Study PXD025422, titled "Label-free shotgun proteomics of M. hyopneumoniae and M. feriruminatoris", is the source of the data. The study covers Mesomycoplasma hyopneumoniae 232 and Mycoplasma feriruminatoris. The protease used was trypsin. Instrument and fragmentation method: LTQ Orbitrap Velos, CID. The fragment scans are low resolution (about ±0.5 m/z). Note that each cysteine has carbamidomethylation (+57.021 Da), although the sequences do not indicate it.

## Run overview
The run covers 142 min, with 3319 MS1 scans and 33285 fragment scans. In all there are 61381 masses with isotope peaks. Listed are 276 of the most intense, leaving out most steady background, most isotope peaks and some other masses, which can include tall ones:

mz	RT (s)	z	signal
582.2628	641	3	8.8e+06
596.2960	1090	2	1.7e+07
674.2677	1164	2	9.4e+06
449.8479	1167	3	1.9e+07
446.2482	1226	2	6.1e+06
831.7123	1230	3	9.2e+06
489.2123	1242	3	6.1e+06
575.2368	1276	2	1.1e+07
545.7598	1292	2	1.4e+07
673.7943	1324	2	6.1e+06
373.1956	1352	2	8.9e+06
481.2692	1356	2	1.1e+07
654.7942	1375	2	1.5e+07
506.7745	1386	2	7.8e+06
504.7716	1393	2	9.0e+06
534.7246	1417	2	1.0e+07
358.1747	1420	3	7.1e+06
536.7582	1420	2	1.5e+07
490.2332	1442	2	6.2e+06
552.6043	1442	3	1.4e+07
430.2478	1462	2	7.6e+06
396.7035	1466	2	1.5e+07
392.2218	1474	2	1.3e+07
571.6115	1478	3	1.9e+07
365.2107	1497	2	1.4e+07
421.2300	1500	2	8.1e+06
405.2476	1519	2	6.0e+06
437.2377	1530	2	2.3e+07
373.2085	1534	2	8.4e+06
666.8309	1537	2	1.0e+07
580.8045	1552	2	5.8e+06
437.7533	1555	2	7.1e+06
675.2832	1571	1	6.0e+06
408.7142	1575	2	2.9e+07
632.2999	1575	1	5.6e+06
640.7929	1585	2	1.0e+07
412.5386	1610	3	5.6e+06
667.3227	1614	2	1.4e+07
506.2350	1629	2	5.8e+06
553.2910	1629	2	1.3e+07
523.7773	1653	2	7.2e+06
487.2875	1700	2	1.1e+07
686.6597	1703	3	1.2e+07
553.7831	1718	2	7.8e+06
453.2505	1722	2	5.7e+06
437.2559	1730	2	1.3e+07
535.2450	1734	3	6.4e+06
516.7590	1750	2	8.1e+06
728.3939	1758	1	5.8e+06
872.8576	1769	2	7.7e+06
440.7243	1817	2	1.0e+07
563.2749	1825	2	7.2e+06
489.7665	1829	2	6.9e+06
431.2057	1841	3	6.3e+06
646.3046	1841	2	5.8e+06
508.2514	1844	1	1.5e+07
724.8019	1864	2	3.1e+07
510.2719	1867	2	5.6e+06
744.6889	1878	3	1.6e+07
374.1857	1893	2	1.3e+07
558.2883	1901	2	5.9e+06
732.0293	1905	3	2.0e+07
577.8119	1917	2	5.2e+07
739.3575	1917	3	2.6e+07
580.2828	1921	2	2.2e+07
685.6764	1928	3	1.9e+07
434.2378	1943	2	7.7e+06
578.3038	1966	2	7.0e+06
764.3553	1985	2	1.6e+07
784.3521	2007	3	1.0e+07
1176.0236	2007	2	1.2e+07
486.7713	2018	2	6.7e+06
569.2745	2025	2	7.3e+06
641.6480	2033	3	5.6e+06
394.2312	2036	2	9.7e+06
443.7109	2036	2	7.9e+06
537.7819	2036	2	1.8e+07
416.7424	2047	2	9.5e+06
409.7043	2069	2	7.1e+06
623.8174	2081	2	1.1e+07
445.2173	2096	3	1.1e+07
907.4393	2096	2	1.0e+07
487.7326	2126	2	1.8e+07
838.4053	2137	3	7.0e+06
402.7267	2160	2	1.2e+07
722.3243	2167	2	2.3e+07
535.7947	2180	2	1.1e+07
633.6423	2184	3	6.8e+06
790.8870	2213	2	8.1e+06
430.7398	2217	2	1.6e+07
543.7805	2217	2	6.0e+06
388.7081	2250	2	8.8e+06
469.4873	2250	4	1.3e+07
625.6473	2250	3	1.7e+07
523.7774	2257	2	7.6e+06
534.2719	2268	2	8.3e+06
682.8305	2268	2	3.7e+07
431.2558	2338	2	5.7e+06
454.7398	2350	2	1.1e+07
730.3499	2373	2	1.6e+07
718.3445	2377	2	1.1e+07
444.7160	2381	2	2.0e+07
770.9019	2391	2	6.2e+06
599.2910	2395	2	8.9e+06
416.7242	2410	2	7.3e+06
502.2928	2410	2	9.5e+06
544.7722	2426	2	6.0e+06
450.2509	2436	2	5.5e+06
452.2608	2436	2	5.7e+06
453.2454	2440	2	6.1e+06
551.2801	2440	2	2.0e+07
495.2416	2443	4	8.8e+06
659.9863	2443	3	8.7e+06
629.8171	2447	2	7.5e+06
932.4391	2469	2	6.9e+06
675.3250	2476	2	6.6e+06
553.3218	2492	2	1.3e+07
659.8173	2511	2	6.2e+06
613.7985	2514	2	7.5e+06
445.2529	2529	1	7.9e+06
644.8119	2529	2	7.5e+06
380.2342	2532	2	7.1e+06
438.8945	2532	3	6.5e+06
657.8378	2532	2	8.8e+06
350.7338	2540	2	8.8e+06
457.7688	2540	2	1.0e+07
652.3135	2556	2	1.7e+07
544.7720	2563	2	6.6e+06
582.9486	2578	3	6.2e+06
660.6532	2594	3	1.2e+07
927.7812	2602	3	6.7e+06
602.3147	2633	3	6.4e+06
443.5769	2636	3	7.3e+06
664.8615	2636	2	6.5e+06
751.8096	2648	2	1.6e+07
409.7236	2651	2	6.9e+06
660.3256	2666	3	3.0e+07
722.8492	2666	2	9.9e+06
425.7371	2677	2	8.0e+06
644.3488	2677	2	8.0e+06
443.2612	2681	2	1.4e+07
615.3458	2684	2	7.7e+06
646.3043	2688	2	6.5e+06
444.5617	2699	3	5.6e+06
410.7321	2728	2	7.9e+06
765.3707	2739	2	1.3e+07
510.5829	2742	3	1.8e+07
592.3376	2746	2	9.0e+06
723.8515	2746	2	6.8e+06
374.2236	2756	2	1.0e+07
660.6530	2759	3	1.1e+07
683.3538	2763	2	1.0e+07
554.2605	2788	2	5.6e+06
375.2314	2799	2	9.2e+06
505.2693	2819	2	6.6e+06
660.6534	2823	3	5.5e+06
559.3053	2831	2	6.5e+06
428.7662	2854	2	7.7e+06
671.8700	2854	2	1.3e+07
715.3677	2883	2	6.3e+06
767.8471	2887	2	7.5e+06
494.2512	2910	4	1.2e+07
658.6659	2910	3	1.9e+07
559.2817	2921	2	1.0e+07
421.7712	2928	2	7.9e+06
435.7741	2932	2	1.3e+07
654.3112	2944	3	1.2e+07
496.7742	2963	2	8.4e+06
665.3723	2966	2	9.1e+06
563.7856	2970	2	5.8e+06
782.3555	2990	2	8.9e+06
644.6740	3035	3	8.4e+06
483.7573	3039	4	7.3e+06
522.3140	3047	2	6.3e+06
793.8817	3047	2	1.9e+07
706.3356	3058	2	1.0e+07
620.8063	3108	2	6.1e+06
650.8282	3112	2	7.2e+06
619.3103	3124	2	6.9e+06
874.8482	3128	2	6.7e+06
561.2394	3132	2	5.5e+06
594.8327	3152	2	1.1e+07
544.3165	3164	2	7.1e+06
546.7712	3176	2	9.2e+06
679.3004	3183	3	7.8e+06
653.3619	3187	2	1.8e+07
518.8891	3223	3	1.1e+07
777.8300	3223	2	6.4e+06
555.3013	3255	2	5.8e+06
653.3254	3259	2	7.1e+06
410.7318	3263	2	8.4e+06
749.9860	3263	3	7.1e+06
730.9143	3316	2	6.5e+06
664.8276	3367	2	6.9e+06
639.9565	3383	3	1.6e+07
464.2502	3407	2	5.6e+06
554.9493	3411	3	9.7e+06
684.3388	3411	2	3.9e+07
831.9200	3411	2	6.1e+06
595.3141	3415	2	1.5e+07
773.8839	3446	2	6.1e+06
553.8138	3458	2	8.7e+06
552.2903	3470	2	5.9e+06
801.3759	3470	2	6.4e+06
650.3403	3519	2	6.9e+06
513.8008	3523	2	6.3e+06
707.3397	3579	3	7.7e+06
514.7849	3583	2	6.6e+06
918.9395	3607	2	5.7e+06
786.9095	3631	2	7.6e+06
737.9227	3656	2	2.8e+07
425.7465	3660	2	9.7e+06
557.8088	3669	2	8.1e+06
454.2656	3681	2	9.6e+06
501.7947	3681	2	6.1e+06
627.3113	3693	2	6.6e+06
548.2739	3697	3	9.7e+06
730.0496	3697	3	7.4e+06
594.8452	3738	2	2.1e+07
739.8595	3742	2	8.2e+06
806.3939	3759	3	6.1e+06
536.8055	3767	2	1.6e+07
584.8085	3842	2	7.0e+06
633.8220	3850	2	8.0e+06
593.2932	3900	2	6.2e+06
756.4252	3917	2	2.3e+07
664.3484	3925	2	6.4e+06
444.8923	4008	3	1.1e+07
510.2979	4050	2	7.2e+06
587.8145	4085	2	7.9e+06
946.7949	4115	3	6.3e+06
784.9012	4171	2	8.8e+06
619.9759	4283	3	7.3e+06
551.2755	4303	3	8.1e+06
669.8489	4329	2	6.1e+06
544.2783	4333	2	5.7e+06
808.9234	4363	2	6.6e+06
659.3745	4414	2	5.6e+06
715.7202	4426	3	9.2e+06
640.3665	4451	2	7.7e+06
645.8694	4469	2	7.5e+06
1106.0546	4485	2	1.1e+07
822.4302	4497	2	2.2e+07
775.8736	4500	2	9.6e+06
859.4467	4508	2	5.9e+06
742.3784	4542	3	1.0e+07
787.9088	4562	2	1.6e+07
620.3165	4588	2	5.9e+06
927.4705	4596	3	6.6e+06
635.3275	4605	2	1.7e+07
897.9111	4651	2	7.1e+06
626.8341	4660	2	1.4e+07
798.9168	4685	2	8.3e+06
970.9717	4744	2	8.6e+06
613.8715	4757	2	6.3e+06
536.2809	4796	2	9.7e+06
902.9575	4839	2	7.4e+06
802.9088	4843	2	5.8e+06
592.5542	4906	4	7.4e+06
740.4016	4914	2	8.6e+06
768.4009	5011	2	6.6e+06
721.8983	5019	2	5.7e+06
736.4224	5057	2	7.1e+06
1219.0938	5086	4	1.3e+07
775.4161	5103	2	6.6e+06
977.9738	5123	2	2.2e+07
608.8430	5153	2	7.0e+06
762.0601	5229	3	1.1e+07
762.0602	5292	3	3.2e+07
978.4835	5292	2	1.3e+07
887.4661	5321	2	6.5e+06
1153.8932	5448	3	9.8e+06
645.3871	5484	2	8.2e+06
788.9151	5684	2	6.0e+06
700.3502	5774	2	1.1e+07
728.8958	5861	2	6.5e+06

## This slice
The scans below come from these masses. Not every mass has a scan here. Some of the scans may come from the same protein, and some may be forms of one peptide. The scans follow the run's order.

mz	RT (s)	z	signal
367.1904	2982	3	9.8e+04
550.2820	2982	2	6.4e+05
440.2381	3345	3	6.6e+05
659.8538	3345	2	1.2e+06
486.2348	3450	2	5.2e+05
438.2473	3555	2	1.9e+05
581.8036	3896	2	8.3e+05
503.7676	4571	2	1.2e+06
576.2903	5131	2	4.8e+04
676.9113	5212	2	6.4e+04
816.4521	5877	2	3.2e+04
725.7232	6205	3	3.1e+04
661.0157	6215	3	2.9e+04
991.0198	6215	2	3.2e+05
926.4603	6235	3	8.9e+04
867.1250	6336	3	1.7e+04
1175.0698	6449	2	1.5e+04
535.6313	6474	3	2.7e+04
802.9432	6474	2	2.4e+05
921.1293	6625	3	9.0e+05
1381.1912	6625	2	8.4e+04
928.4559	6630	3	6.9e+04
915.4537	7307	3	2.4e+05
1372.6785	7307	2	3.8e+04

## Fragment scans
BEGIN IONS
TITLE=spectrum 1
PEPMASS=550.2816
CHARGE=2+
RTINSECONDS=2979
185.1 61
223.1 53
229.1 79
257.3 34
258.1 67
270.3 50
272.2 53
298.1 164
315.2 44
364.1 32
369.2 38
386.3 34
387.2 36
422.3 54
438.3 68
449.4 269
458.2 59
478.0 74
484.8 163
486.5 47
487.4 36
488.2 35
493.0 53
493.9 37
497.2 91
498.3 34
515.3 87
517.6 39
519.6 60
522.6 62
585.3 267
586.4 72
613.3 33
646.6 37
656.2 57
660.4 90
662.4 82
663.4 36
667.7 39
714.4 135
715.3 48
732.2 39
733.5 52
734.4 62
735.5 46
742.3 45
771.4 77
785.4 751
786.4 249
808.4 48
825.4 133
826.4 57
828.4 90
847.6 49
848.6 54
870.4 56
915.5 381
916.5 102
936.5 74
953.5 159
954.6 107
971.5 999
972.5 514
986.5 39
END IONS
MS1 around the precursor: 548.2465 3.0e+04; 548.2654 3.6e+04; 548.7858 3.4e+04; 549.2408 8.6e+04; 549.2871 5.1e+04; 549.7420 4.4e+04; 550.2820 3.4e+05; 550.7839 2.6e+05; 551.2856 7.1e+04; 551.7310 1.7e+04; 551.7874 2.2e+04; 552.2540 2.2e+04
Assigned peaks: 438.3 (y3+ +YQK), 585.3 (y4+ +F), 714.4 (y5+ +E), 785.4 (y6+ +A), 971.5 (y7+ +W), 315.2 (b2+ +KW), 386.3 (b3+ +A), 515.3 (b4+ +E), 662.4 (b5+ +F), 825.4 (b6+ +Y), 953.5 (b7+ +Q), 257.3 (y2-H2O+), 298.1 (b2-NH3+), 369.2 (b3-NH3+), 497.2 (b4-H2O+), 808.4 (b6-NH3+), 936.5 (b7-NH3+), 586.4 (y4+ M+1), 663.4 (b5+ M+1), 715.3 (y5+ M+1), 786.4 (y6+ M+1), 826.4 (b6+ M+1), 954.6 (b7+ M+1), 972.5 (y7+ M+1)
Peptide candidates:
#1 KWAEFYQK 99%

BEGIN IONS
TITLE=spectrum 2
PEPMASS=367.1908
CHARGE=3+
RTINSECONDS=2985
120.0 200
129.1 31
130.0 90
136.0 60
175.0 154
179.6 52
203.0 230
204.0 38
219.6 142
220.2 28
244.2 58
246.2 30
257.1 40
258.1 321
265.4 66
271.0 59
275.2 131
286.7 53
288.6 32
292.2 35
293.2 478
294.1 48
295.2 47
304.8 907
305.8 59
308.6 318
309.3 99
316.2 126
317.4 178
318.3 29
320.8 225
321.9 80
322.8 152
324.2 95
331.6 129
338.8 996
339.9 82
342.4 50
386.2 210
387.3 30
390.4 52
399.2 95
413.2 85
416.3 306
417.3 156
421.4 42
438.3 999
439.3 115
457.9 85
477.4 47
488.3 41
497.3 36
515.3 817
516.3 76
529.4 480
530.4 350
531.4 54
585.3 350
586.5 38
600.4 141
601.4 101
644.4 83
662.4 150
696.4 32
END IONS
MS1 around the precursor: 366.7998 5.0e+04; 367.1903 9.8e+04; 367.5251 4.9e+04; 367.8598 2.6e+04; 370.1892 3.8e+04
Same neutral mass as scan 1, in a different charge state and at about the same time. The peaks in common include scan 1's b3+, b4+, b5+, y3+ and y4+.
Assigned peaks: 275.2 (y2+ +QK), 438.3 (y3+ +Y), 585.3 (y4+ +F), 293.2 (y4++), 386.2 (b3+ +KWA), 515.3 (b4+ +E), 258.1 (b4++), 662.4 (b5+ +F), 331.6 (b5++), 413.2 (b6++ +Y), 129.1 (y1-H2O+), 257.1 (y2-H2O+), 696.4 (y5-H2O+), 497.3 (b4-H2O+), 644.4 (b5-H2O+), 322.8 (b5-H2O++), 120.0 (immonium F), 136.0 (immonium Y), 387.3 (b3+ M+1), 439.3 (y3+ M+1), 516.3 (b4+ M+1), 586.5 (y4+ M+1)
Peptide candidates:
#1 KWAEFYQK 99%

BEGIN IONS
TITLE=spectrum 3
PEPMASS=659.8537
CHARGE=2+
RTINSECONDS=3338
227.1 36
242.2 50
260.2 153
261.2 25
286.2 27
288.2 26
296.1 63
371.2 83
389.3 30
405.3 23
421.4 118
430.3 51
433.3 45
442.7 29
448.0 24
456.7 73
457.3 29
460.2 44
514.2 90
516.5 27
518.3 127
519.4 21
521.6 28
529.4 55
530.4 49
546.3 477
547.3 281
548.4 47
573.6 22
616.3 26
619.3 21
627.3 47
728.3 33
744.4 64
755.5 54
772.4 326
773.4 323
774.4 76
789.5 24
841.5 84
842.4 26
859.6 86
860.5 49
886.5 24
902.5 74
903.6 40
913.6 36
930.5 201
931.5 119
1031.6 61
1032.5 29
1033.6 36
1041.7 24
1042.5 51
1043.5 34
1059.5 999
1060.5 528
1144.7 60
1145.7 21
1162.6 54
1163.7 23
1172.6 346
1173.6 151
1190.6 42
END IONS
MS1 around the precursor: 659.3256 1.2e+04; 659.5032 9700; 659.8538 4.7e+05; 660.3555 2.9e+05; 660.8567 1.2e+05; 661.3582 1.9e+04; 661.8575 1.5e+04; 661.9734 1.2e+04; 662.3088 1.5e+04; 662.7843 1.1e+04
Assigned peaks: 260.2 (y2+ +LK), 389.3 (y3+ +E), 460.2 (y4+ +A), 547.3 (y5+ +S), 773.4 (y7+ +PE), 886.5 (y8+ +L), 1033.6 (y9+ +F), 1162.6 (y10+ +E), 286.2 (b2+ +RE), 433.3 (b3+ +F), 546.3 (b4+ +L), 772.4 (b6+ +PE), 859.6 (b7+ +S), 930.5 (b8+ +A), 1059.5 (b9+ +E), 1172.6 (b10+ +L), 242.2 (y2-H2O+), 371.2 (y3-H2O+), 841.5 (b7-H2O+), 421.4 (b7-H2O++), 1042.5 (b9-NH3+), 405.3 (a3+), 518.3 (a4+), 744.4 (a6+), 902.5 (a8+), 1031.6 (a9+), 548.4 (y5+ M+1), 774.4 (y7+ M+1), 860.5 (b7+ M+1), 931.5 (b8+ M+1), 1043.5 (b9-NH3+ M+1), 1060.5 (b9+ M+1), 1163.7 (y10+ M+1), 1173.6 (b10+ M+1)
Peptide candidates:
#1 REFLPESAELK 99%

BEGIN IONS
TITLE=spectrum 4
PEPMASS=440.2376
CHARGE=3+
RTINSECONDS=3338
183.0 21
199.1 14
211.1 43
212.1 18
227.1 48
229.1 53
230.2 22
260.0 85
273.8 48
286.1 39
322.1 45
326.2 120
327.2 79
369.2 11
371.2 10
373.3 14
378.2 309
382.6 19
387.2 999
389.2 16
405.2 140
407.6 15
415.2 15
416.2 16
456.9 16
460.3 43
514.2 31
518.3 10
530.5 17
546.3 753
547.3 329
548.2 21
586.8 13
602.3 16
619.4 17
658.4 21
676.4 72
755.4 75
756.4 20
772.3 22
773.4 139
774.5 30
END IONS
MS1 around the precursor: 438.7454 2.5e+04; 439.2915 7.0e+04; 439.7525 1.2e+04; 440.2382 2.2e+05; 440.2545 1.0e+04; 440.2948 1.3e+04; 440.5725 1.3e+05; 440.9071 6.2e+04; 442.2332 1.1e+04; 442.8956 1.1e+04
The same neutral mass as scan 3, at another charge and at about the same time. Shared peaks include scan 3's b2+, b4+, b6+, y4+ and y7+.
Assigned peaks: 460.3 (y4+), 676.4 (y6+ +ES), 773.4 (y7+ +P), 286.1 (b2+ +RE), 546.3 (b4+ +FL), 322.1 (b5++ +P), 772.3 (b6+ +E), 658.4 (y6-H2O+), 405.2 (a3+), 774.5 (y7+ M+1)
Peptide candidates:
#1 REFLPESAELK 99%

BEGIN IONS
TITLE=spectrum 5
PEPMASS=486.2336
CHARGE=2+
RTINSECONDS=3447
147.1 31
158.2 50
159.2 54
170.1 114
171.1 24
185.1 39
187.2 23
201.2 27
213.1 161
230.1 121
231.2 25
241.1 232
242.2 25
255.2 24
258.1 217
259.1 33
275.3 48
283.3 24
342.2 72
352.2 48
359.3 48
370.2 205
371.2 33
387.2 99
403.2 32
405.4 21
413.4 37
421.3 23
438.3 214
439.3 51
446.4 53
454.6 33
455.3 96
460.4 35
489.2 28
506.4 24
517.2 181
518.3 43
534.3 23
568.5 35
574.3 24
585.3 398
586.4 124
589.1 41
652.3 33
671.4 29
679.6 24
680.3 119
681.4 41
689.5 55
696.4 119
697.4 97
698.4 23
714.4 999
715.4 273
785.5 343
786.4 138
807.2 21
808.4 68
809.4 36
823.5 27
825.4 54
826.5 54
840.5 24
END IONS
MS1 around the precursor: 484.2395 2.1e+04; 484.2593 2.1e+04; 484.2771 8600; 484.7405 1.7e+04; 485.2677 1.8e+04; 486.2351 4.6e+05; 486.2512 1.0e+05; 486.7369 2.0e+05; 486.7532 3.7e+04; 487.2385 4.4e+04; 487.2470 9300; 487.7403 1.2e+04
Compared with scan 1, the neutral mass is about 128.10 Da lighter. Recurring here: that scan's y3+, y4+, y5+ and y6+. Moved by the same mass: that scan's b3+ to 258.1 (b2+ here), b4+ to 387.2 (b3+ here), b5+ to 534.3 (b4+ here), b7+ to 825.4 (b6+ here).
Assigned peaks: 147.1 (y1+ +K), 275.3 (y2+ +Q), 438.3 (y3+ +Y), 585.3 (y4+ +F), 714.4 (y5+ +E), 785.5 (y6+ +A), 258.1 (b2+ +WA), 387.2 (b3+ +E), 534.3 (b4+ +F), 825.4 (b6+ +YQ), 421.3 (y3-NH3+), 696.4 (y5-H2O+), 241.1 (b2-NH3+), 370.2 (b3-NH3+), 808.4 (b6-NH3+), 230.1 (a2+), 359.3 (a3+), 371.2 (b3-NH3+ M+1), 439.3 (y3+ M+1), 586.4 (y4+ M+1), 715.4 (y5+ M+1), 786.4 (y6+ M+1), 809.4 (b6-NH3+ M+1)
Peptide candidates:
#1 WAEFYQK 99%

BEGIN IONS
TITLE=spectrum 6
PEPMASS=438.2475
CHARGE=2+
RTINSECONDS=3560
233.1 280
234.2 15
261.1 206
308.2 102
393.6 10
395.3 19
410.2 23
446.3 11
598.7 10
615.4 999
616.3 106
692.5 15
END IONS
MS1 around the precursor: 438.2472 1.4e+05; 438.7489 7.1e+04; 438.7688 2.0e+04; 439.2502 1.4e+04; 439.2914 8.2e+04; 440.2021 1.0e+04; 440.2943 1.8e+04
Assigned peaks: 615.4 (y5+), 308.2 (y5++), 261.1 (b2+ +FL), 233.1 (a2+), 616.3 (y5+ M+1)
Peptide candidates:
#1 FLPELEK 50%
#2 other 50%

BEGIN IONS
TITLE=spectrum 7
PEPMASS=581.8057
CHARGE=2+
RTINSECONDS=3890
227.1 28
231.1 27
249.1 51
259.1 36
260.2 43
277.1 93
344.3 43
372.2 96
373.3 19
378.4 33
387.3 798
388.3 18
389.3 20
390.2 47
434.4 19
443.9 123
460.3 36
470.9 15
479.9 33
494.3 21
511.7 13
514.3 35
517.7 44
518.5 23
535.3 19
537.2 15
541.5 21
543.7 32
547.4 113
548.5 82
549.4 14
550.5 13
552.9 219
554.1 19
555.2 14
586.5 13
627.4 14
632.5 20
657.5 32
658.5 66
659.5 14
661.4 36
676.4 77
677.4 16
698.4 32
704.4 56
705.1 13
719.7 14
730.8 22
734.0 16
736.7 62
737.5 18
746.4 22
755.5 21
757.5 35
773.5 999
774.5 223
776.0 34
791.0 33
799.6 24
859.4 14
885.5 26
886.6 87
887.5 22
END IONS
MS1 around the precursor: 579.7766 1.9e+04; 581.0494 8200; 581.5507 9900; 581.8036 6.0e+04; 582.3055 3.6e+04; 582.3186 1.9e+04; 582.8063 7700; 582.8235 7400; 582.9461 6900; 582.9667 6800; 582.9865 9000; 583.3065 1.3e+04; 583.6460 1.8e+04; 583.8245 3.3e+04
Relative to scan 4, the neutral mass is about 156.09 Da lighter. Shared peaks include scan 4's y4+, y6+ and y7+. Moved by the same mass: that scan's b4+ to 390.2 (b3+ here).
Assigned peaks: 389.3 (y3+ +ELK), 460.3 (y4+ +A), 547.4 (y5+ +S), 676.4 (y6+ +E), 773.5 (y7+ +P), 387.3 (y7++), 886.6 (y8+ +L), 443.9 (y8++), 277.1 (b2+ +EF), 390.2 (b3+ +L), 774.5 (b7+), 658.5 (y6-H2O+), 755.5 (y7-H2O+), 259.1 (b2-H2O+), 885.5 (b8-H2O+), 249.1 (a2+), 746.4 (a7+), 372.2 (b3-H2O+ or y3-NH3+), 677.4 (y6+ M+1), 887.5 (y8+ M+1)
Peptide candidates:
#1 EFLPESAELK 98%

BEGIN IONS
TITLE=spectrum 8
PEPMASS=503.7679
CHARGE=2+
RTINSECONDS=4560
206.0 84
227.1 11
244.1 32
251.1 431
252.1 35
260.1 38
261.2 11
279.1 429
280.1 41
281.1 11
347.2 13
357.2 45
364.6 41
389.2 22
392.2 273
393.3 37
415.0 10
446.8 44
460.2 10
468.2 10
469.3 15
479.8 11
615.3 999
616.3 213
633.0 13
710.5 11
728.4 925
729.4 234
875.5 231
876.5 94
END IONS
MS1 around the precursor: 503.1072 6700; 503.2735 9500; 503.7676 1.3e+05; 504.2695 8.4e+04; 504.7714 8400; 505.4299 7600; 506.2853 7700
Assigned peaks: 389.2 (y3+ +LEK), 260.1 (y4++ +E), 615.3 (y5+ +P), 728.4 (y6+ +L), 364.6 (y6++), 875.5 (y7+ +F), 279.1 (b2+ +MF), 392.2 (b3+ +L), 251.1 (a2+), 393.3 (b3+ M+1), 616.3 (y5+ M+1), 729.4 (y6+ M+1), 876.5 (y7+ M+1)
Peptide candidates:
#1 MFLPELEK 99%

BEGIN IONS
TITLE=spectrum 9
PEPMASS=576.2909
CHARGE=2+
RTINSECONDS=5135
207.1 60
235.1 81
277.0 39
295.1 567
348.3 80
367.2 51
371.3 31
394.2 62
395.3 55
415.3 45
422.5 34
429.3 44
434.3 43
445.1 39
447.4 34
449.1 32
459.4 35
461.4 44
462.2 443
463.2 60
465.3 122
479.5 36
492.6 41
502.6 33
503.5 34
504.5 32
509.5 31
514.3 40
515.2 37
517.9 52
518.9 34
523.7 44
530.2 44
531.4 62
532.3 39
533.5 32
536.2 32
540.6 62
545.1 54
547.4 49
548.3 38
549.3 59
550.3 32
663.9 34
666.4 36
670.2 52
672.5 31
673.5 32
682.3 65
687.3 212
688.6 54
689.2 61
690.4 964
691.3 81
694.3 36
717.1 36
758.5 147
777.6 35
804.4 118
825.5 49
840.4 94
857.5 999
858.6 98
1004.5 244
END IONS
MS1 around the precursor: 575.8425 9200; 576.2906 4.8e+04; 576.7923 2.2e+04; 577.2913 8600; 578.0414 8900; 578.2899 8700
Assigned peaks: 295.1 (y2+ +FE), 394.2 (y3+ +V), 465.3 (y4+ +A), 690.4 (y6+ +PQ), 804.4 (y7+ +N), 235.1 (b2+ +AY), 348.3 (b3+ +L), 462.2 (b4+ +N), 687.3 (b6+ +PQ), 758.5 (b7+ +A), 857.5 (b8+ +V), 1004.5 (b9+ +F), 670.2 (b6-NH3+), 840.4 (b8-NH3+), 207.1 (a2+), 434.3 (a4+), 463.2 (b4+ M+1), 691.3 (y6+ M+1), 858.6 (b8+ M+1)
Peptide candidates:
#1 AYLNPQAVFE 99%

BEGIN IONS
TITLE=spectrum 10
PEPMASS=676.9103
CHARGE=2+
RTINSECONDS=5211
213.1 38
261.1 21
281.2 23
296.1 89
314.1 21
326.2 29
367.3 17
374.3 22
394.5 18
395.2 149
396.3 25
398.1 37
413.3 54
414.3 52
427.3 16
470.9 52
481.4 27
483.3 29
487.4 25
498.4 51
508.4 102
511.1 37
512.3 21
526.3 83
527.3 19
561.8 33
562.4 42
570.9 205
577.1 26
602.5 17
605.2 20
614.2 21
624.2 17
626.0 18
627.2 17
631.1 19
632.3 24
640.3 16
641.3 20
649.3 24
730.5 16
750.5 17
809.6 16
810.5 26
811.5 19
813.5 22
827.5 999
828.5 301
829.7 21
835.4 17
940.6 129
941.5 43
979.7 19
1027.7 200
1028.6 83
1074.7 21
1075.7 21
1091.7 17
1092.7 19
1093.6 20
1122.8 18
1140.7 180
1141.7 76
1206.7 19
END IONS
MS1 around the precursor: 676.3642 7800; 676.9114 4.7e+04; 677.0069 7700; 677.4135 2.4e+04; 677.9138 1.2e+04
Assigned peaks: 261.1 (y2+ +NK), 374.3 (y3+ +I), 487.4 (y4+ +L), 827.5 (y7+ +PNE), 940.6 (y8+ +L), 470.9 (y8++), 1027.7 (y9+ +S), 1140.7 (y10+ +L), 570.9 (y10++), 213.1 (b2+ +LV), 326.2 (b3+ +L), 413.3 (b4+ +S), 526.3 (b5+ +L), 1092.7 (b10+), 1206.7 (b11+ +N), 810.5 (y7-NH3+), 395.2 (b4-H2O+), 508.4 (b5-H2O+), 1074.7 (b10-H2O+), 1075.7 (b10-NH3+), 498.4 (a5+), 396.3 (b4-H2O+ M+1), 527.3 (b5+ M+1), 828.5 (y7+ M+1), 941.5 (y8+ M+1), 1028.6 (y9+ M+1), 1141.7 (y10+ M+1)
Peptide candidates:
#1 LVLSLPNELINK 99%

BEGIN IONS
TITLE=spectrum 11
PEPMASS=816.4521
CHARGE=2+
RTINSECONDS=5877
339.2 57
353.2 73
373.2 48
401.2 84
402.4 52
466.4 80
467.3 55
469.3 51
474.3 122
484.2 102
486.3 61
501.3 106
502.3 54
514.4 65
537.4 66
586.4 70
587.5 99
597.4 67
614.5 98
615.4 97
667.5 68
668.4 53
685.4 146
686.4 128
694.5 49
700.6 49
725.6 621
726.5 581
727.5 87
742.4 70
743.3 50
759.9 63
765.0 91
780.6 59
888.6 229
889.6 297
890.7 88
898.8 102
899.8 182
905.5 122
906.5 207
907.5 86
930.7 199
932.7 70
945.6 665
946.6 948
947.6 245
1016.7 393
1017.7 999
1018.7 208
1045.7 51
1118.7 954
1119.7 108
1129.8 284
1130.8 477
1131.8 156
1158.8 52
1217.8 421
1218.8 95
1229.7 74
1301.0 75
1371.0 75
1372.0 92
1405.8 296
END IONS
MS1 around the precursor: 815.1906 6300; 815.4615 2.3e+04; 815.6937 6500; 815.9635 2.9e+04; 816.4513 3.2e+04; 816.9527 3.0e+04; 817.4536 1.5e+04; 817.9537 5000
Assigned peaks: 474.3 (y4+), 587.5 (y5+ +I), 700.6 (y6+ +I), 930.7 (y8+ +DD), 1017.7 (y9+ +S), 1118.7 (y10+ +T), 1217.8 (y11+ +V), 1405.8 (y13+ +GM), 759.9 (y14++ +I), 514.4 (b5+), 615.4 (b6+ +T), 932.7 (b9+ +SDD), 1045.7 (b10+ +I), 1158.8 (b11+ +I), 694.5 (y13-H2O++), 597.4 (b6-H2O+), 486.3 (a5+), 1018.7 (y9+ M+1), 1119.7 (y10+ M+1), 1218.8 (y11+ M+1)
Peptide candidates:
#1 LIGMVTSDDIIDIVK 99%

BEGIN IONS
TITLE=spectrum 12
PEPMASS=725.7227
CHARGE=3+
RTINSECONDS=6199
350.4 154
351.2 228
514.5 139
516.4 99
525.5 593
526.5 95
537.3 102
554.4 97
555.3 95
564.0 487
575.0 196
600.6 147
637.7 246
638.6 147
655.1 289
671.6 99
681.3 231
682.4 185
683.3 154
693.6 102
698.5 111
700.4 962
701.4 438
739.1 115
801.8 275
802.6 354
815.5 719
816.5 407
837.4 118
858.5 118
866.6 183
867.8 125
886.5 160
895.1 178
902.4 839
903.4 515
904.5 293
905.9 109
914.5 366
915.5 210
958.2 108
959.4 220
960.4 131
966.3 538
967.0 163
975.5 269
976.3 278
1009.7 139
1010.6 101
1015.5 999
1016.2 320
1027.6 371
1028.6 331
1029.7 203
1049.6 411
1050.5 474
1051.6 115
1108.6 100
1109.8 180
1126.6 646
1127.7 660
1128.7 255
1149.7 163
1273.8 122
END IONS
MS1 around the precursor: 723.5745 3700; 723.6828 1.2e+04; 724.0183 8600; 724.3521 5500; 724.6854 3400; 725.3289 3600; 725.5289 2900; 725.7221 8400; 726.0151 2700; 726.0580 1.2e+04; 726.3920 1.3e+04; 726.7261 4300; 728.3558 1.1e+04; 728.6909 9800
Assigned peaks: 700.4 (y6+), 815.5 (y7+ +D), 902.4 (y8+ +S), 1049.6 (y9+ +F), 525.5 (y9++), 575.0 (y10++ +V), 914.5 (b9+), 1027.6 (b10+ +I), 514.5 (b10++), 1126.6 (b11+ +V), 564.0 (b11++), 1273.8 (b12+ +F), 637.7 (b12++), 1015.5 (b19++), 1108.6 (b11-H2O+), 886.5 (a9+), 701.4 (y6+ M+1), 816.5 (y7+ M+1), 903.4 (y8+ M+1), 915.5 (b9+ M+1)
Peptide candidates:
#1 IIGATTLEDIVFSDPNTQIK 90%

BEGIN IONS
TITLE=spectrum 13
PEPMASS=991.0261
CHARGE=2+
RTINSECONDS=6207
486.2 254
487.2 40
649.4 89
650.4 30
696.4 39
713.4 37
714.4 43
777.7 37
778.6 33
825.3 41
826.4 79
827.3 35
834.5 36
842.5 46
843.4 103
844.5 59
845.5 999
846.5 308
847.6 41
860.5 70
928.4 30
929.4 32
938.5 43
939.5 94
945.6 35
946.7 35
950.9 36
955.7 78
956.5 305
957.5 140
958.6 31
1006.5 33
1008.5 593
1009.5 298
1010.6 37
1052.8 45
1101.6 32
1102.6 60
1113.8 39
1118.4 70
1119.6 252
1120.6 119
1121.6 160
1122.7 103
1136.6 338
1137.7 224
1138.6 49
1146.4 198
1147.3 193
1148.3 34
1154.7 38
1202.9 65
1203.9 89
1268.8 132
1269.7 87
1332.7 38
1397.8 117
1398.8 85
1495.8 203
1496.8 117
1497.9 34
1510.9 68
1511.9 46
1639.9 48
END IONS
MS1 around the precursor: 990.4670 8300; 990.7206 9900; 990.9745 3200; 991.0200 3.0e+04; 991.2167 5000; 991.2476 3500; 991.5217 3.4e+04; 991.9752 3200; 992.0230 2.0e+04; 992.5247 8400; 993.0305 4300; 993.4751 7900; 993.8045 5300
Assigned peaks: 486.2 (y4+), 649.4 (y5+ +Y), 845.5 (y7+ +PV), 1008.5 (y8+ +Y), 1121.6 (y9+ +L), 1268.8 (y10+ +F), 1397.8 (y11+ +E), 1510.9 (y12+ +I), 1639.9 (y13+ +E), 713.4 (b6+), 860.5 (b7+ +F), 1136.6 (b9+ +LY), 1332.7 (b11+ +PV), 1495.8 (b12+ +Y), 696.4 (b6-NH3+), 842.5 (b7-H2O+), 843.4 (b7-NH3+), 956.5 (b8-NH3+), 1119.6 (b9-NH3+), 945.6 (a8+), 487.2 (y4+ M+1), 650.4 (y5+ M+1), 844.5 (b7-NH3+ M+1), 846.5 (y7+ M+1), 957.5 (b8-NH3+ M+1), 1009.5 (y8+ M+1), 1120.6 (b9-NH3+ M+1), 1122.7 (y9+ M+1), 1137.7 (b9+ M+1), 1269.7 (y10+ M+1), 1398.8 (y11+ M+1), 1496.8 (b12+ M+1), 1511.9 (y12+ M+1)
Peptide candidates:
#1 NNLEIEFLYPVYPEIK 90%

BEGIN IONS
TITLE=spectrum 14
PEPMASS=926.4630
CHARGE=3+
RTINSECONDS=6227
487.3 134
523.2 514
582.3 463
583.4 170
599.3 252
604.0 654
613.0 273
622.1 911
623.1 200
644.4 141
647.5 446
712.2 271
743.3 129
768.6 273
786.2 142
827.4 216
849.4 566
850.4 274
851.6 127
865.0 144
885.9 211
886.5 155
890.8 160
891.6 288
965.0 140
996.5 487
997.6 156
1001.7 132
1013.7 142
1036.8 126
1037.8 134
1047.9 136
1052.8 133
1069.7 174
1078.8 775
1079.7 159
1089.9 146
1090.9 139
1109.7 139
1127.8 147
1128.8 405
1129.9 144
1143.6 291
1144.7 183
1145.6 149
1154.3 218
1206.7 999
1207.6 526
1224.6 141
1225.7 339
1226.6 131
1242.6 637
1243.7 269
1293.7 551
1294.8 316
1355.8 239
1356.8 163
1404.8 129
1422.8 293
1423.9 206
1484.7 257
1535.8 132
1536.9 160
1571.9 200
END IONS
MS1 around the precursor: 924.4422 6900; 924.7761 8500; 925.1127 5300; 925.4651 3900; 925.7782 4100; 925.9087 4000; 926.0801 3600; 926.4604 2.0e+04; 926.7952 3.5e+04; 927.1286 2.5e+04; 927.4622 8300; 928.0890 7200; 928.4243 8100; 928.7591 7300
Assigned peaks: 523.2 (y4+), 849.4 (y7+ +NIV), 996.5 (y8+ +F), 1109.7 (y9+ +I), 1206.7 (y10+ +P), 604.0 (y10++), 1293.7 (y11+ +S), 647.5 (y11++), 1422.8 (y12+ +E), 1535.8 (y13+ +I), 768.6 (y13++), 599.3 (b6+), 827.4 (b8+ +ID), 1143.6 (b11+ +SDN), 1242.6 (b12+ +V), 622.1 (b12++), 1355.8 (b13+ +I), 1484.7 (b14+ +E), 1571.9 (b15+ +S), 891.6 (b17++ +PI), 965.0 (b18++ +F), 1078.8 (b20++ +NI), 582.3 (b6-NH3+), 1224.6 (b12-H2O+), 613.0 (b12-H2O++), 1069.7 (b20-H2O++), 886.5 (a9+), 583.4 (b6-NH3+ M+1), 850.4 (y7+ M+1), 997.6 (y8+ M+1), 1144.7 (b11+ M+1), 1207.6 (y10+ M+1), 1243.7 (b12+ M+1), 1294.8 (y11+ M+1), 1356.8 (b13+ M+1), 1423.9 (y12+ M+1)
Peptide candidates:
#1 QAATNIIDSDNVIESPIFNIVNM[Oxidation]DK 98%

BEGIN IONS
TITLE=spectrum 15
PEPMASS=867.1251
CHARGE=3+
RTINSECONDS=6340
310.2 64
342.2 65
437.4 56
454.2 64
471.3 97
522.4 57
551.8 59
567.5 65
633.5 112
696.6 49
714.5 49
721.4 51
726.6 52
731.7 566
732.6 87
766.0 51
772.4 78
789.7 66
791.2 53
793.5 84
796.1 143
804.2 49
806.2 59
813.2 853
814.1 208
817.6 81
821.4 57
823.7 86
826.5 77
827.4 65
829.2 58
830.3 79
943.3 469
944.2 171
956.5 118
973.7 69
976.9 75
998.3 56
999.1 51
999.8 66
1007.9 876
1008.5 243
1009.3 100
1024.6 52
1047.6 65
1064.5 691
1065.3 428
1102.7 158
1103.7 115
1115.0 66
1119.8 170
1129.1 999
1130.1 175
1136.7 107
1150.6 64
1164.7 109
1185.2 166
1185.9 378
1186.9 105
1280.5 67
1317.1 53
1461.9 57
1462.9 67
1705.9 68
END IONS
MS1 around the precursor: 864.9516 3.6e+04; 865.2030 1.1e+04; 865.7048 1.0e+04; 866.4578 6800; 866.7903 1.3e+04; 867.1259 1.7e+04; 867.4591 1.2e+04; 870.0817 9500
Assigned peaks: 310.2 (y2+ +YK), 522.4 (y4+ +PD), 1102.7 (y9+), 551.8 (y9++), 633.5 (y10++ +Y), 1461.9 (y12+ +PV), 731.7 (y12++), 813.2 (y13++ +Y), 943.3 (y15++ +FL), 1007.9 (y16++ +E), 1064.5 (y17++ +I), 1185.2 (y19++ +LE), 342.2 (b3+ +NNL), 471.3 (b4+ +E), 1136.7 (b9+), 454.2 (b4-NH3+), 567.5 (b5-NH3+), 956.5 (b8-NH3+), 1119.8 (y18-H2O++ or b9-NH3+), 1103.7 (y9+ M+1)
Peptide candidates:
#1 NNLEIEFLYPVYPEIKLPDYK selected as M+2 99%

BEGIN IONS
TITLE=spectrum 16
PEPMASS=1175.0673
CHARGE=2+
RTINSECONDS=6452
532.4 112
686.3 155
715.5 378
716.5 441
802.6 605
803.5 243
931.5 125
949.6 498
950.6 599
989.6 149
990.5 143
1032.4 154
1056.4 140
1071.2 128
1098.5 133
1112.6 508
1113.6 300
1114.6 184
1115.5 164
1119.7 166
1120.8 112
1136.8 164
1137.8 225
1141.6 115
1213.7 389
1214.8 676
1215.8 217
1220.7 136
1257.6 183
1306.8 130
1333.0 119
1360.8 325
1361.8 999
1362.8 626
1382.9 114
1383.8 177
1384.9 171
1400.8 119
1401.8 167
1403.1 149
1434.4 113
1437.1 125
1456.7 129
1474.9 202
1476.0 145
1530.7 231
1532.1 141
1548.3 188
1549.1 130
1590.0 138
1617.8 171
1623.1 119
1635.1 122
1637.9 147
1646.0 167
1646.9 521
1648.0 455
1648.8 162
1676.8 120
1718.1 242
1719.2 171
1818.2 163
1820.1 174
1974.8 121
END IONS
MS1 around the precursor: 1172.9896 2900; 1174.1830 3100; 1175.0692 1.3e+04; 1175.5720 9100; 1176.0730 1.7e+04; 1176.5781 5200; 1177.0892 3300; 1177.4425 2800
Assigned peaks: 715.5 (y6+), 802.6 (y7+ +S), 949.6 (y8+ +F), 1112.6 (y9+ +Y), 1213.7 (y10+ +T), 1360.8 (y11+ +F), 1646.0 (y14+ +GDI), 532.4 (b5+), 989.6 (b10+), 1136.8 (b11+ +F), 1400.8 (b13+ +TY), 931.5 (y8-H2O+), 803.5 (y7+ M+1), 1113.6 (y9+ M+1)
Peptide candidates:
#1 MLDTATAGDIFTYFSPEIQTK 90%

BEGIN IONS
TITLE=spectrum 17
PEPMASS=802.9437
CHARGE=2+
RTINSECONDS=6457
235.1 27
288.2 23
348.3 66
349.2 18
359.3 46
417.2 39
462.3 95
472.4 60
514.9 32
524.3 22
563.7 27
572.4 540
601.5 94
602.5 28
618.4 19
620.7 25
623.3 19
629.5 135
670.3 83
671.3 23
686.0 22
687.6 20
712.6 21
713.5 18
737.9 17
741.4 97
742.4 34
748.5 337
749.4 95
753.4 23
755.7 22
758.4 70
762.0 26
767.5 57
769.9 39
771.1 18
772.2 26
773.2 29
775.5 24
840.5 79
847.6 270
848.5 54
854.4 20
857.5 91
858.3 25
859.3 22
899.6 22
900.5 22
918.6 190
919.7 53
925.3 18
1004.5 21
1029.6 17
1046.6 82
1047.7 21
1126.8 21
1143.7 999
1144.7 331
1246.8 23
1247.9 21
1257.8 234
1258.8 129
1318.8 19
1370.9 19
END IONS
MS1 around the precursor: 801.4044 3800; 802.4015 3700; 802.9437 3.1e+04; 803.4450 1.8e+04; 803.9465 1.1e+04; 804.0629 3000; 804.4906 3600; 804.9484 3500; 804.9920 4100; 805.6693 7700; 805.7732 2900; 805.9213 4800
Relative to scan 9, this peptide measures about 453.31 Da heavier. Shared peaks include scan 9's b2+, b3+, b4+, b7+, b8+ and b9+. Shifted by that mass: scan 9's y2+ to 748.5 (y6+ here), y3+ to 847.6 (y7+ here), y4+ to 918.6 (y8+ here), y6+ to 1143.7 (y10+ here), y7+ to 1257.8 (y11+ here).
Assigned peaks: 288.2 (y2+ +LR), 359.3 (y3+ +A), 472.4 (y4+ +L), 601.5 (y5+ +E), 748.5 (y6+ +F), 847.6 (y7+ +V), 918.6 (y8+ +A), 1046.6 (y9+ +Q), 1143.7 (y10+ +P), 572.4 (y10++), 1257.8 (y11+ +N), 629.5 (y11++), 686.0 (y12++ +L), 767.5 (y13++ +Y), 235.1 (b2+ +AY), 348.3 (b3+ +L), 462.3 (b4+ +N), 758.4 (b7+ +PQA), 857.5 (b8+ +V), 1004.5 (b9+ +F), 1246.8 (b11+ +EL), 1029.6 (y9-NH3+), 514.9 (y9-H2O++), 1126.8 (y10-NH3+), 670.3 (b6-NH3+), 741.4 (b7-NH3+), 840.5 (b8-NH3+), 602.5 (y5+ M+1), 671.3 (b6-NH3+ M+1), 742.4 (b7-NH3+ M+1), 749.4 (y6+ M+1), 848.5 (y7+ M+1), 858.3 (b8+ M+1), 919.7 (y8+ M+1), 1047.7 (y9+ M+1), 1144.7 (y10+ M+1), 1247.9 (b11+ M+1), 1258.8 (y11+ M+1)
Peptide candidates:
#1 AYLNPQAVFELALR 99%

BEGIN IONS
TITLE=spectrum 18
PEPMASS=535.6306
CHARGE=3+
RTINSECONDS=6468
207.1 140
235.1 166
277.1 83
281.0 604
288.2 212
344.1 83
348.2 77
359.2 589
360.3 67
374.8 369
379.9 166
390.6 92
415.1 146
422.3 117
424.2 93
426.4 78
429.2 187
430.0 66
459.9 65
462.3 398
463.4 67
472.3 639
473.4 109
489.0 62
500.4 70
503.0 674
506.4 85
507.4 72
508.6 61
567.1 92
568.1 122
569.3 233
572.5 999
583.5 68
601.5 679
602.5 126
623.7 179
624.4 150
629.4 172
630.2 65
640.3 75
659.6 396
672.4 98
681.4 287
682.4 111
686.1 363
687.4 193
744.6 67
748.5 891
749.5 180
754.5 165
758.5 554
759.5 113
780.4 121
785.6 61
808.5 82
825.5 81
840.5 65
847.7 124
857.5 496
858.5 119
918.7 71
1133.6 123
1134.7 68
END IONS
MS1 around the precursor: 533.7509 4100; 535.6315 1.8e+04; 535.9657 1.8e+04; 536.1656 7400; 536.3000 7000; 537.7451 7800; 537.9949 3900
The same neutral mass as scan 17, in a different charge state and at about the same time. Shared peaks include scan 17's y3+, y4+, y5+, y6+, y8+, y10++, y11++ and y12++.
Assigned peaks: 288.2 (y2+ +LR), 359.2 (y3+ +A), 472.3 (y4+ +L), 601.5 (y5+ +E), 748.5 (y6+ +F), 374.8 (y6++), 424.2 (y7++ +V), 918.7 (y8+ +A), 459.9 (y8++), 572.5 (y10++ +PQ), 629.4 (y11++ +N), 686.1 (y12++ +L), 235.1 (b2+ +AY), 348.2 (b3+ +L), 462.3 (b4+ +N), 758.5 (b7+ +PQA), 379.9 (b7++), 857.5 (b8+ +V), 429.2 (b8++), 503.0 (b9++ +F), 1133.6 (b10+ +E), 623.7 (b11++ +L), 659.6 (b12++ +A), 583.5 (y5-H2O+), 207.1 (a2+), 360.3 (y3+ M+1), 463.4 (b4+ M+1), 473.4 (y4+ M+1), 602.5 (y5+ M+1), 749.5 (y6+ M+1), 759.5 (b7+ M+1), 858.5 (b8+ M+1), 1134.7 (b10+ M+1)
Peptide candidates:
#1 AYLNPQAVFELALR 99%

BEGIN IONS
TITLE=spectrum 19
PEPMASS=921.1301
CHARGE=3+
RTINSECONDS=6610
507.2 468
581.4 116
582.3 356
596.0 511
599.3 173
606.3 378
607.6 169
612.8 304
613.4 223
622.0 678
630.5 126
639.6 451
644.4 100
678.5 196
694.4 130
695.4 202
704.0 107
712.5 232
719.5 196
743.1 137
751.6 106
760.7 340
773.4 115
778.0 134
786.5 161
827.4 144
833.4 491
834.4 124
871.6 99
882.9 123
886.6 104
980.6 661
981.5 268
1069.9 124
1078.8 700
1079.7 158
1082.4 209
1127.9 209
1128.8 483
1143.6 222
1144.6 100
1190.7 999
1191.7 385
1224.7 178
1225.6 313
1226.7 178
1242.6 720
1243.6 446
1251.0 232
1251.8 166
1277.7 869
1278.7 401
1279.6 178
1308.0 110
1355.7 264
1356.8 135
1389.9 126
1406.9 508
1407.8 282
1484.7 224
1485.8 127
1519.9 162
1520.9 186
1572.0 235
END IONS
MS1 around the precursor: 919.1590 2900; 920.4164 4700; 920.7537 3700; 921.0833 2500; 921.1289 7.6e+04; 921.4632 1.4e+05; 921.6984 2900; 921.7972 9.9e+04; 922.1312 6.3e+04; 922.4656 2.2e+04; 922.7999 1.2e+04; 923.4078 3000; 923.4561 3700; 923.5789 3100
Against scan 14, the neutral mass is about 16.00 Da lighter. Recurring here: that scan's b6+, b8+, b11+, b12+, b12++, b13+, b14+ and b20++. Moved by the same mass, divided by the ion's charge: scan 14's y4+ to 507.2, y7+ to 833.4, y8+ to 980.6, y10+ to 1190.7, y10++ to 596.0.
Assigned peaks: 507.2 (y4+), 606.3 (y5+ +V), 719.5 (y6+ +I), 833.4 (y7+ +N), 980.6 (y8+ +F), 1190.7 (y10+ +PI), 596.0 (y10++), 1277.7 (y11+ +S), 639.6 (y11++), 1406.9 (y12+ +E), 704.0 (y12++), 1519.9 (y13+ +I), 760.7 (y13++), 1082.4 (y19++), 599.3 (b6+), 712.5 (b7+ +I), 827.4 (b8+ +D), 1143.6 (b11+ +SDN), 1242.6 (b12+ +V), 622.0 (b12++), 1355.7 (b13+ +I), 678.5 (b13++), 1484.7 (b14+ +E), 743.1 (b14++), 786.5 (b15++ +S), 1078.8 (b20++), 1251.0 (b23++ +VNM), 581.4 (b6-H2O+), 582.3 (b6-NH3+), 694.4 (b7-H2O+), 612.8 (b12-H2O++), 834.4 (y7+ M+1), 981.5 (y8+ M+1), 1144.6 (b11+ M+1), 1191.7 (y10+ M+1), 1243.6 (b12+ M+1), 1278.7 (y11+ M+1), 1356.8 (b13+ M+1), 1407.8 (y12+ M+1), 1485.8 (b14+ M+1), 1520.9 (y13+ M+1)
Peptide candidates:
#1 QAATNIIDSDNVIESPIFNIVNMDK 99%

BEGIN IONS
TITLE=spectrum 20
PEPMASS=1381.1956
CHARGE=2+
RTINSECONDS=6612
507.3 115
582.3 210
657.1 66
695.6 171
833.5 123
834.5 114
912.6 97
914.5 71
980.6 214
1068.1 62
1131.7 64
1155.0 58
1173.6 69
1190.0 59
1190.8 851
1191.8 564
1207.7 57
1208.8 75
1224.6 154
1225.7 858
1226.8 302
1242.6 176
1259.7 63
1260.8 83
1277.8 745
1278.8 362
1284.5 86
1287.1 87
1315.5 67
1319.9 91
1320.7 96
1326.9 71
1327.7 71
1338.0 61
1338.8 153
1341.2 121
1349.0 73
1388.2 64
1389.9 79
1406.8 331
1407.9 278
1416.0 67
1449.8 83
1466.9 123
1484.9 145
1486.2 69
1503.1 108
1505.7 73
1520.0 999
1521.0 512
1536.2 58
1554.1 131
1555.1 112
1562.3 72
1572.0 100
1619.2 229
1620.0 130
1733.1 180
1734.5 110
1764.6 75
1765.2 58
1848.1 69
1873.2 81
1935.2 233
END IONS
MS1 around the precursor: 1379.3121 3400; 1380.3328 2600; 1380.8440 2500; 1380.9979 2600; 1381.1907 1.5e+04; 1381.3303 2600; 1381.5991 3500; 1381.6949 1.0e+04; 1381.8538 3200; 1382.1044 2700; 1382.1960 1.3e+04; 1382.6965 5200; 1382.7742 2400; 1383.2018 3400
Same neutral mass as scan 19, in a different charge state and at about the same time. Recurring here: scan 19's b14+, y4+, y7+, y8+, y10+, y11+, y12+ and y13+.
Assigned peaks: 507.3 (y4+), 833.5 (y7+ +NIV), 980.6 (y8+ +F), 1190.8 (y10+ +PI), 1277.8 (y11+ +S), 1406.8 (y12+ +E), 1520.0 (y13+ +I), 1619.2 (y14+ +V), 1733.1 (y15+ +N), 1848.1 (y16+ +D), 1935.2 (y17+ +S), 914.5 (b9+), 1242.6 (b12+ +DNV), 1484.9 (b14+ +IE), 1572.0 (b15+ +S), 1173.6 (y10-NH3+), 1259.7 (y11-H2O+), 1260.8 (y11-NH3+), 1389.9 (y12-NH3+), 582.3 (b6-NH3+), 695.6 (b7-NH3+), 1224.6 (b12-H2O+), 1225.7 (b12-NH3+), 1338.0 (b13-H2O+), 1338.8 (b13-NH3+), 1466.9 (b14-H2O+), 1554.1 (b15-H2O+), 1327.7 (a13+), 1191.8 (y10+ M+1), 1226.8 (b12-NH3+ M+1), 1278.8 (y11+ M+1), 1407.9 (y12+ M+1), 1521.0 (y13+ M+1), 1555.1 (b15-H2O+ M+1), 1620.0 (y14+ M+1)
Peptide candidates:
#1 QAATNIIDSDNVIESPIFNIVNMDK 90%

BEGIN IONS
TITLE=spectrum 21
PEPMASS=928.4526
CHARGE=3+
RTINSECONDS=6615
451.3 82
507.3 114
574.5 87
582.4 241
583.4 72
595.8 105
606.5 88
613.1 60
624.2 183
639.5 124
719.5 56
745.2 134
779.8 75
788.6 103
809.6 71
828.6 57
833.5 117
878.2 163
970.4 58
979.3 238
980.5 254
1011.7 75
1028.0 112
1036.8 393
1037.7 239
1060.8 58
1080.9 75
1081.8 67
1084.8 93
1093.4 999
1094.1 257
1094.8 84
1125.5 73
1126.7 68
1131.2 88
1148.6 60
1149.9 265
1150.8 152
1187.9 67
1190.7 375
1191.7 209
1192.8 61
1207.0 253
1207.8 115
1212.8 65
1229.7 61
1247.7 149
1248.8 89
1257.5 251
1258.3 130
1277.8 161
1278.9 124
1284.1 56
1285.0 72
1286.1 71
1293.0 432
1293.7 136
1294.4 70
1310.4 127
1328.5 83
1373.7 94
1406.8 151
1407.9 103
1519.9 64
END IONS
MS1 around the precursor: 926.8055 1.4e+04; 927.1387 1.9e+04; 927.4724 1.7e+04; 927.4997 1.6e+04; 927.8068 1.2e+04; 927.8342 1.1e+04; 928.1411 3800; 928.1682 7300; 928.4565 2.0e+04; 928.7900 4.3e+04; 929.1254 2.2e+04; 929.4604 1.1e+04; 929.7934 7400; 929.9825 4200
Assigned peaks: none
Peptide candidates: unknown

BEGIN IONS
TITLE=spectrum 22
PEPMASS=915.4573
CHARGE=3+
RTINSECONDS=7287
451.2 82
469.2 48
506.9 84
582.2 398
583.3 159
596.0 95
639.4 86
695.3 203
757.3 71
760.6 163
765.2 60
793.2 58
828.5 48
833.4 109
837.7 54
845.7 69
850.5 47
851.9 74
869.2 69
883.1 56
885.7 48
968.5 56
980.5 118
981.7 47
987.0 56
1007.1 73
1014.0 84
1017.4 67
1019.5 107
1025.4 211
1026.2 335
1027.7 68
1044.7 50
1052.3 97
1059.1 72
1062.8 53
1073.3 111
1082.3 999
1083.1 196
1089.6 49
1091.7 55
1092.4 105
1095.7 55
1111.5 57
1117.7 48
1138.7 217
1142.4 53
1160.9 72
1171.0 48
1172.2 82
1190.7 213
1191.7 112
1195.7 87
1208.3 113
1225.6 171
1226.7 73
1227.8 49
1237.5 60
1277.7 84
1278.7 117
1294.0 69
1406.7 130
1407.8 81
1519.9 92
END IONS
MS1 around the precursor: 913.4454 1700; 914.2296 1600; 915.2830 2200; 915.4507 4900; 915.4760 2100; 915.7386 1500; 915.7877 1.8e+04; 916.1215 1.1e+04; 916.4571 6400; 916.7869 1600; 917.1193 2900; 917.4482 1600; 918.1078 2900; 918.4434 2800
Against scan 19, the neutral mass is about 17.02 Da lighter. Recurring here: that scan's y10+, y10++, y11+, y11++, y12+, y13+, y13++ and y19++. Shifted by that mass: that scan's b6+ to 582.2, b12+ to 1225.6.
Assigned peaks: 833.4 (y7+), 980.5 (y8+ +F), 1190.7 (y10+ +PI), 596.0 (y10++), 1277.7 (y11+ +S), 639.4 (y11++), 1406.7 (y12+ +E), 1519.9 (y13+ +I), 760.6 (y13++), 1025.4 (y18++), 1082.3 (y19++ +I), 1138.7 (y20++ +I), 1195.7 (y21++ +N), 469.2 (b5+), 582.2 (b6+ +I), 506.9 (b10++), 1225.6 (b12+ +NV), 883.1 (b17++), 1073.3 (y19-H2O++), 451.2 (b5-H2O+), 583.3 (b6+ M+1), 981.7 (y8+ M+1), 1191.7 (y10+ M+1), 1226.7 (b12+ M+1), 1407.8 (y12+ M+1)
Peptide candidates:
#1 [Gln->pyro-Glu]-QAATNIIDSDNVIESPIFNIVNMDK 90%

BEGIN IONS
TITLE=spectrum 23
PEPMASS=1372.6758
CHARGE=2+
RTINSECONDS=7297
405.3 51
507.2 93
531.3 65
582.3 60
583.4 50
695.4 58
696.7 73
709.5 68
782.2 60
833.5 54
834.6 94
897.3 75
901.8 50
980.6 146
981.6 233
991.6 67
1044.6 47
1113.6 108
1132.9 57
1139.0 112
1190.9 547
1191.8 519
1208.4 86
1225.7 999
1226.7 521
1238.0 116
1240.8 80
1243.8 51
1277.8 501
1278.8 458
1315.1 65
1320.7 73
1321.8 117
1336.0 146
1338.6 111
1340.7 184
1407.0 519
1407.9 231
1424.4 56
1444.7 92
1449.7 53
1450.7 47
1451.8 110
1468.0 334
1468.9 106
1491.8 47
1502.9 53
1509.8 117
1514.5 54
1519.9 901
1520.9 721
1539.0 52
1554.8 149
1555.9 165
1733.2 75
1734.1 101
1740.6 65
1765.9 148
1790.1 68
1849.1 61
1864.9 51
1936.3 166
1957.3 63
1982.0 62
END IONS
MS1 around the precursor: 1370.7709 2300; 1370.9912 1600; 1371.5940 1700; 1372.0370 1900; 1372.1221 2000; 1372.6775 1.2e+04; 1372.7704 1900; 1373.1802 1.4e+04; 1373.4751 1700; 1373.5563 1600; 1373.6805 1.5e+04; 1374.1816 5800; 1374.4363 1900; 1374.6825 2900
Same neutral mass as scan 22, in a different charge state and at about the same time. The peaks in common include that scan's b12+, y7+, y8+, y10+, y11+, y12+, y13+ and y20++.
Assigned peaks: 507.2 (y4+), 833.5 (y7+ +NIV), 980.6 (y8+ +F), 1190.9 (y10+ +PI), 1277.8 (y11+ +S), 1407.0 (y12+ +E), 1519.9 (y13+ +I), 1139.0 (y20++), 582.3 (b6+), 695.4 (b7+ +I), 1225.7 (b12+), 1468.0 (b14+ +IE), 1554.8 (b15+ +S), 1502.9 (y13-NH3+), 1320.7 (b13-H2O+), 1321.8 (b13-NH3+), 1449.7 (b14-H2O+), 1191.8 (y10+ M+1), 1226.7 (b12+ M+1), 1278.8 (y11+ M+1), 1407.9 (y12+ M+1), 1468.9 (b14+ M+1), 1520.9 (y13+ M+1), 1555.9 (b15+ M+1)
Peptide candidates:
#1 [Gln->pyro-Glu]-QAATNIIDSDNVIESPIFNIVNMDK 99%

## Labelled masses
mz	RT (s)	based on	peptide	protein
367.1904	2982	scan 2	KWAEFYQK	tig
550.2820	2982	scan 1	KWAEFYQK	tig
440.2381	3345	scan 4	REFLPESAELK	tig
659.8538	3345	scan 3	REFLPESAELK	tig
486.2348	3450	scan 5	WAEFYQK	tig
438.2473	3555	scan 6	FLPELEK (uncertain)	tig, if the peptide is right
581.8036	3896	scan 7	EFLPESAELK	tig
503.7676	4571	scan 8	MFLPELEK	tig
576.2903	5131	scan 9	AYLNPQAVFE	tig
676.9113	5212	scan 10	LVLSLPNELINK	mgtE
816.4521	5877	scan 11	LIGMVTSDDIIDIVK	mgtE
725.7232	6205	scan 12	IIGATTLEDIVFSDPNTQIK	mgtE
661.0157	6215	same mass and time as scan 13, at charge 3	NNLEIEFLYPVYPEIK	tig
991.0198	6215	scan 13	NNLEIEFLYPVYPEIK	tig
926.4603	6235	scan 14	QAATNIIDSDNVIESPIFNIVNM[Oxidation]DK	tig
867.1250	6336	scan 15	NNLEIEFLYPVYPEIKLPDYK selected as M+2	tig
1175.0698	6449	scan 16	MLDTATAGDIFTYFSPEIQTK	mgtE
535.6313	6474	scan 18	AYLNPQAVFELALR	tig
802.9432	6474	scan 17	AYLNPQAVFELALR	tig
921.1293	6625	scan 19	QAATNIIDSDNVIESPIFNIVNMDK	tig
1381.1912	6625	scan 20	QAATNIIDSDNVIESPIFNIVNMDK	tig
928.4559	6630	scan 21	unassigned	-
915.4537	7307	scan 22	[Gln->pyro-Glu]-QAATNIIDSDNVIESPIFNIVNMDK	tig
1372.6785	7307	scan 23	[Gln->pyro-Glu]-QAATNIIDSDNVIESPIFNIVNMDK	tig

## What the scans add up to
- Scans 1, 2, 3, 4, 5, 7, 8, 9, 13, 14, 15, 17, 18, 19, 20, 22 and 23: 10 peptides of Trigger factor (tig, Q601G9, Mesomycoplasma hyopneumoniae). These scans cover residues 4-14, 23-30 and 56-123 of its 465 residues. Scan 6 may belong here too.
- Scans 10, 11, 12 and 16: 4 peptides of Magnesium transporter MgtE (mgtE, Q600H0, Mesomycoplasma hyopneumoniae). These scans cover residues 52-84, 178-197 and 236-250 of its 486 residues.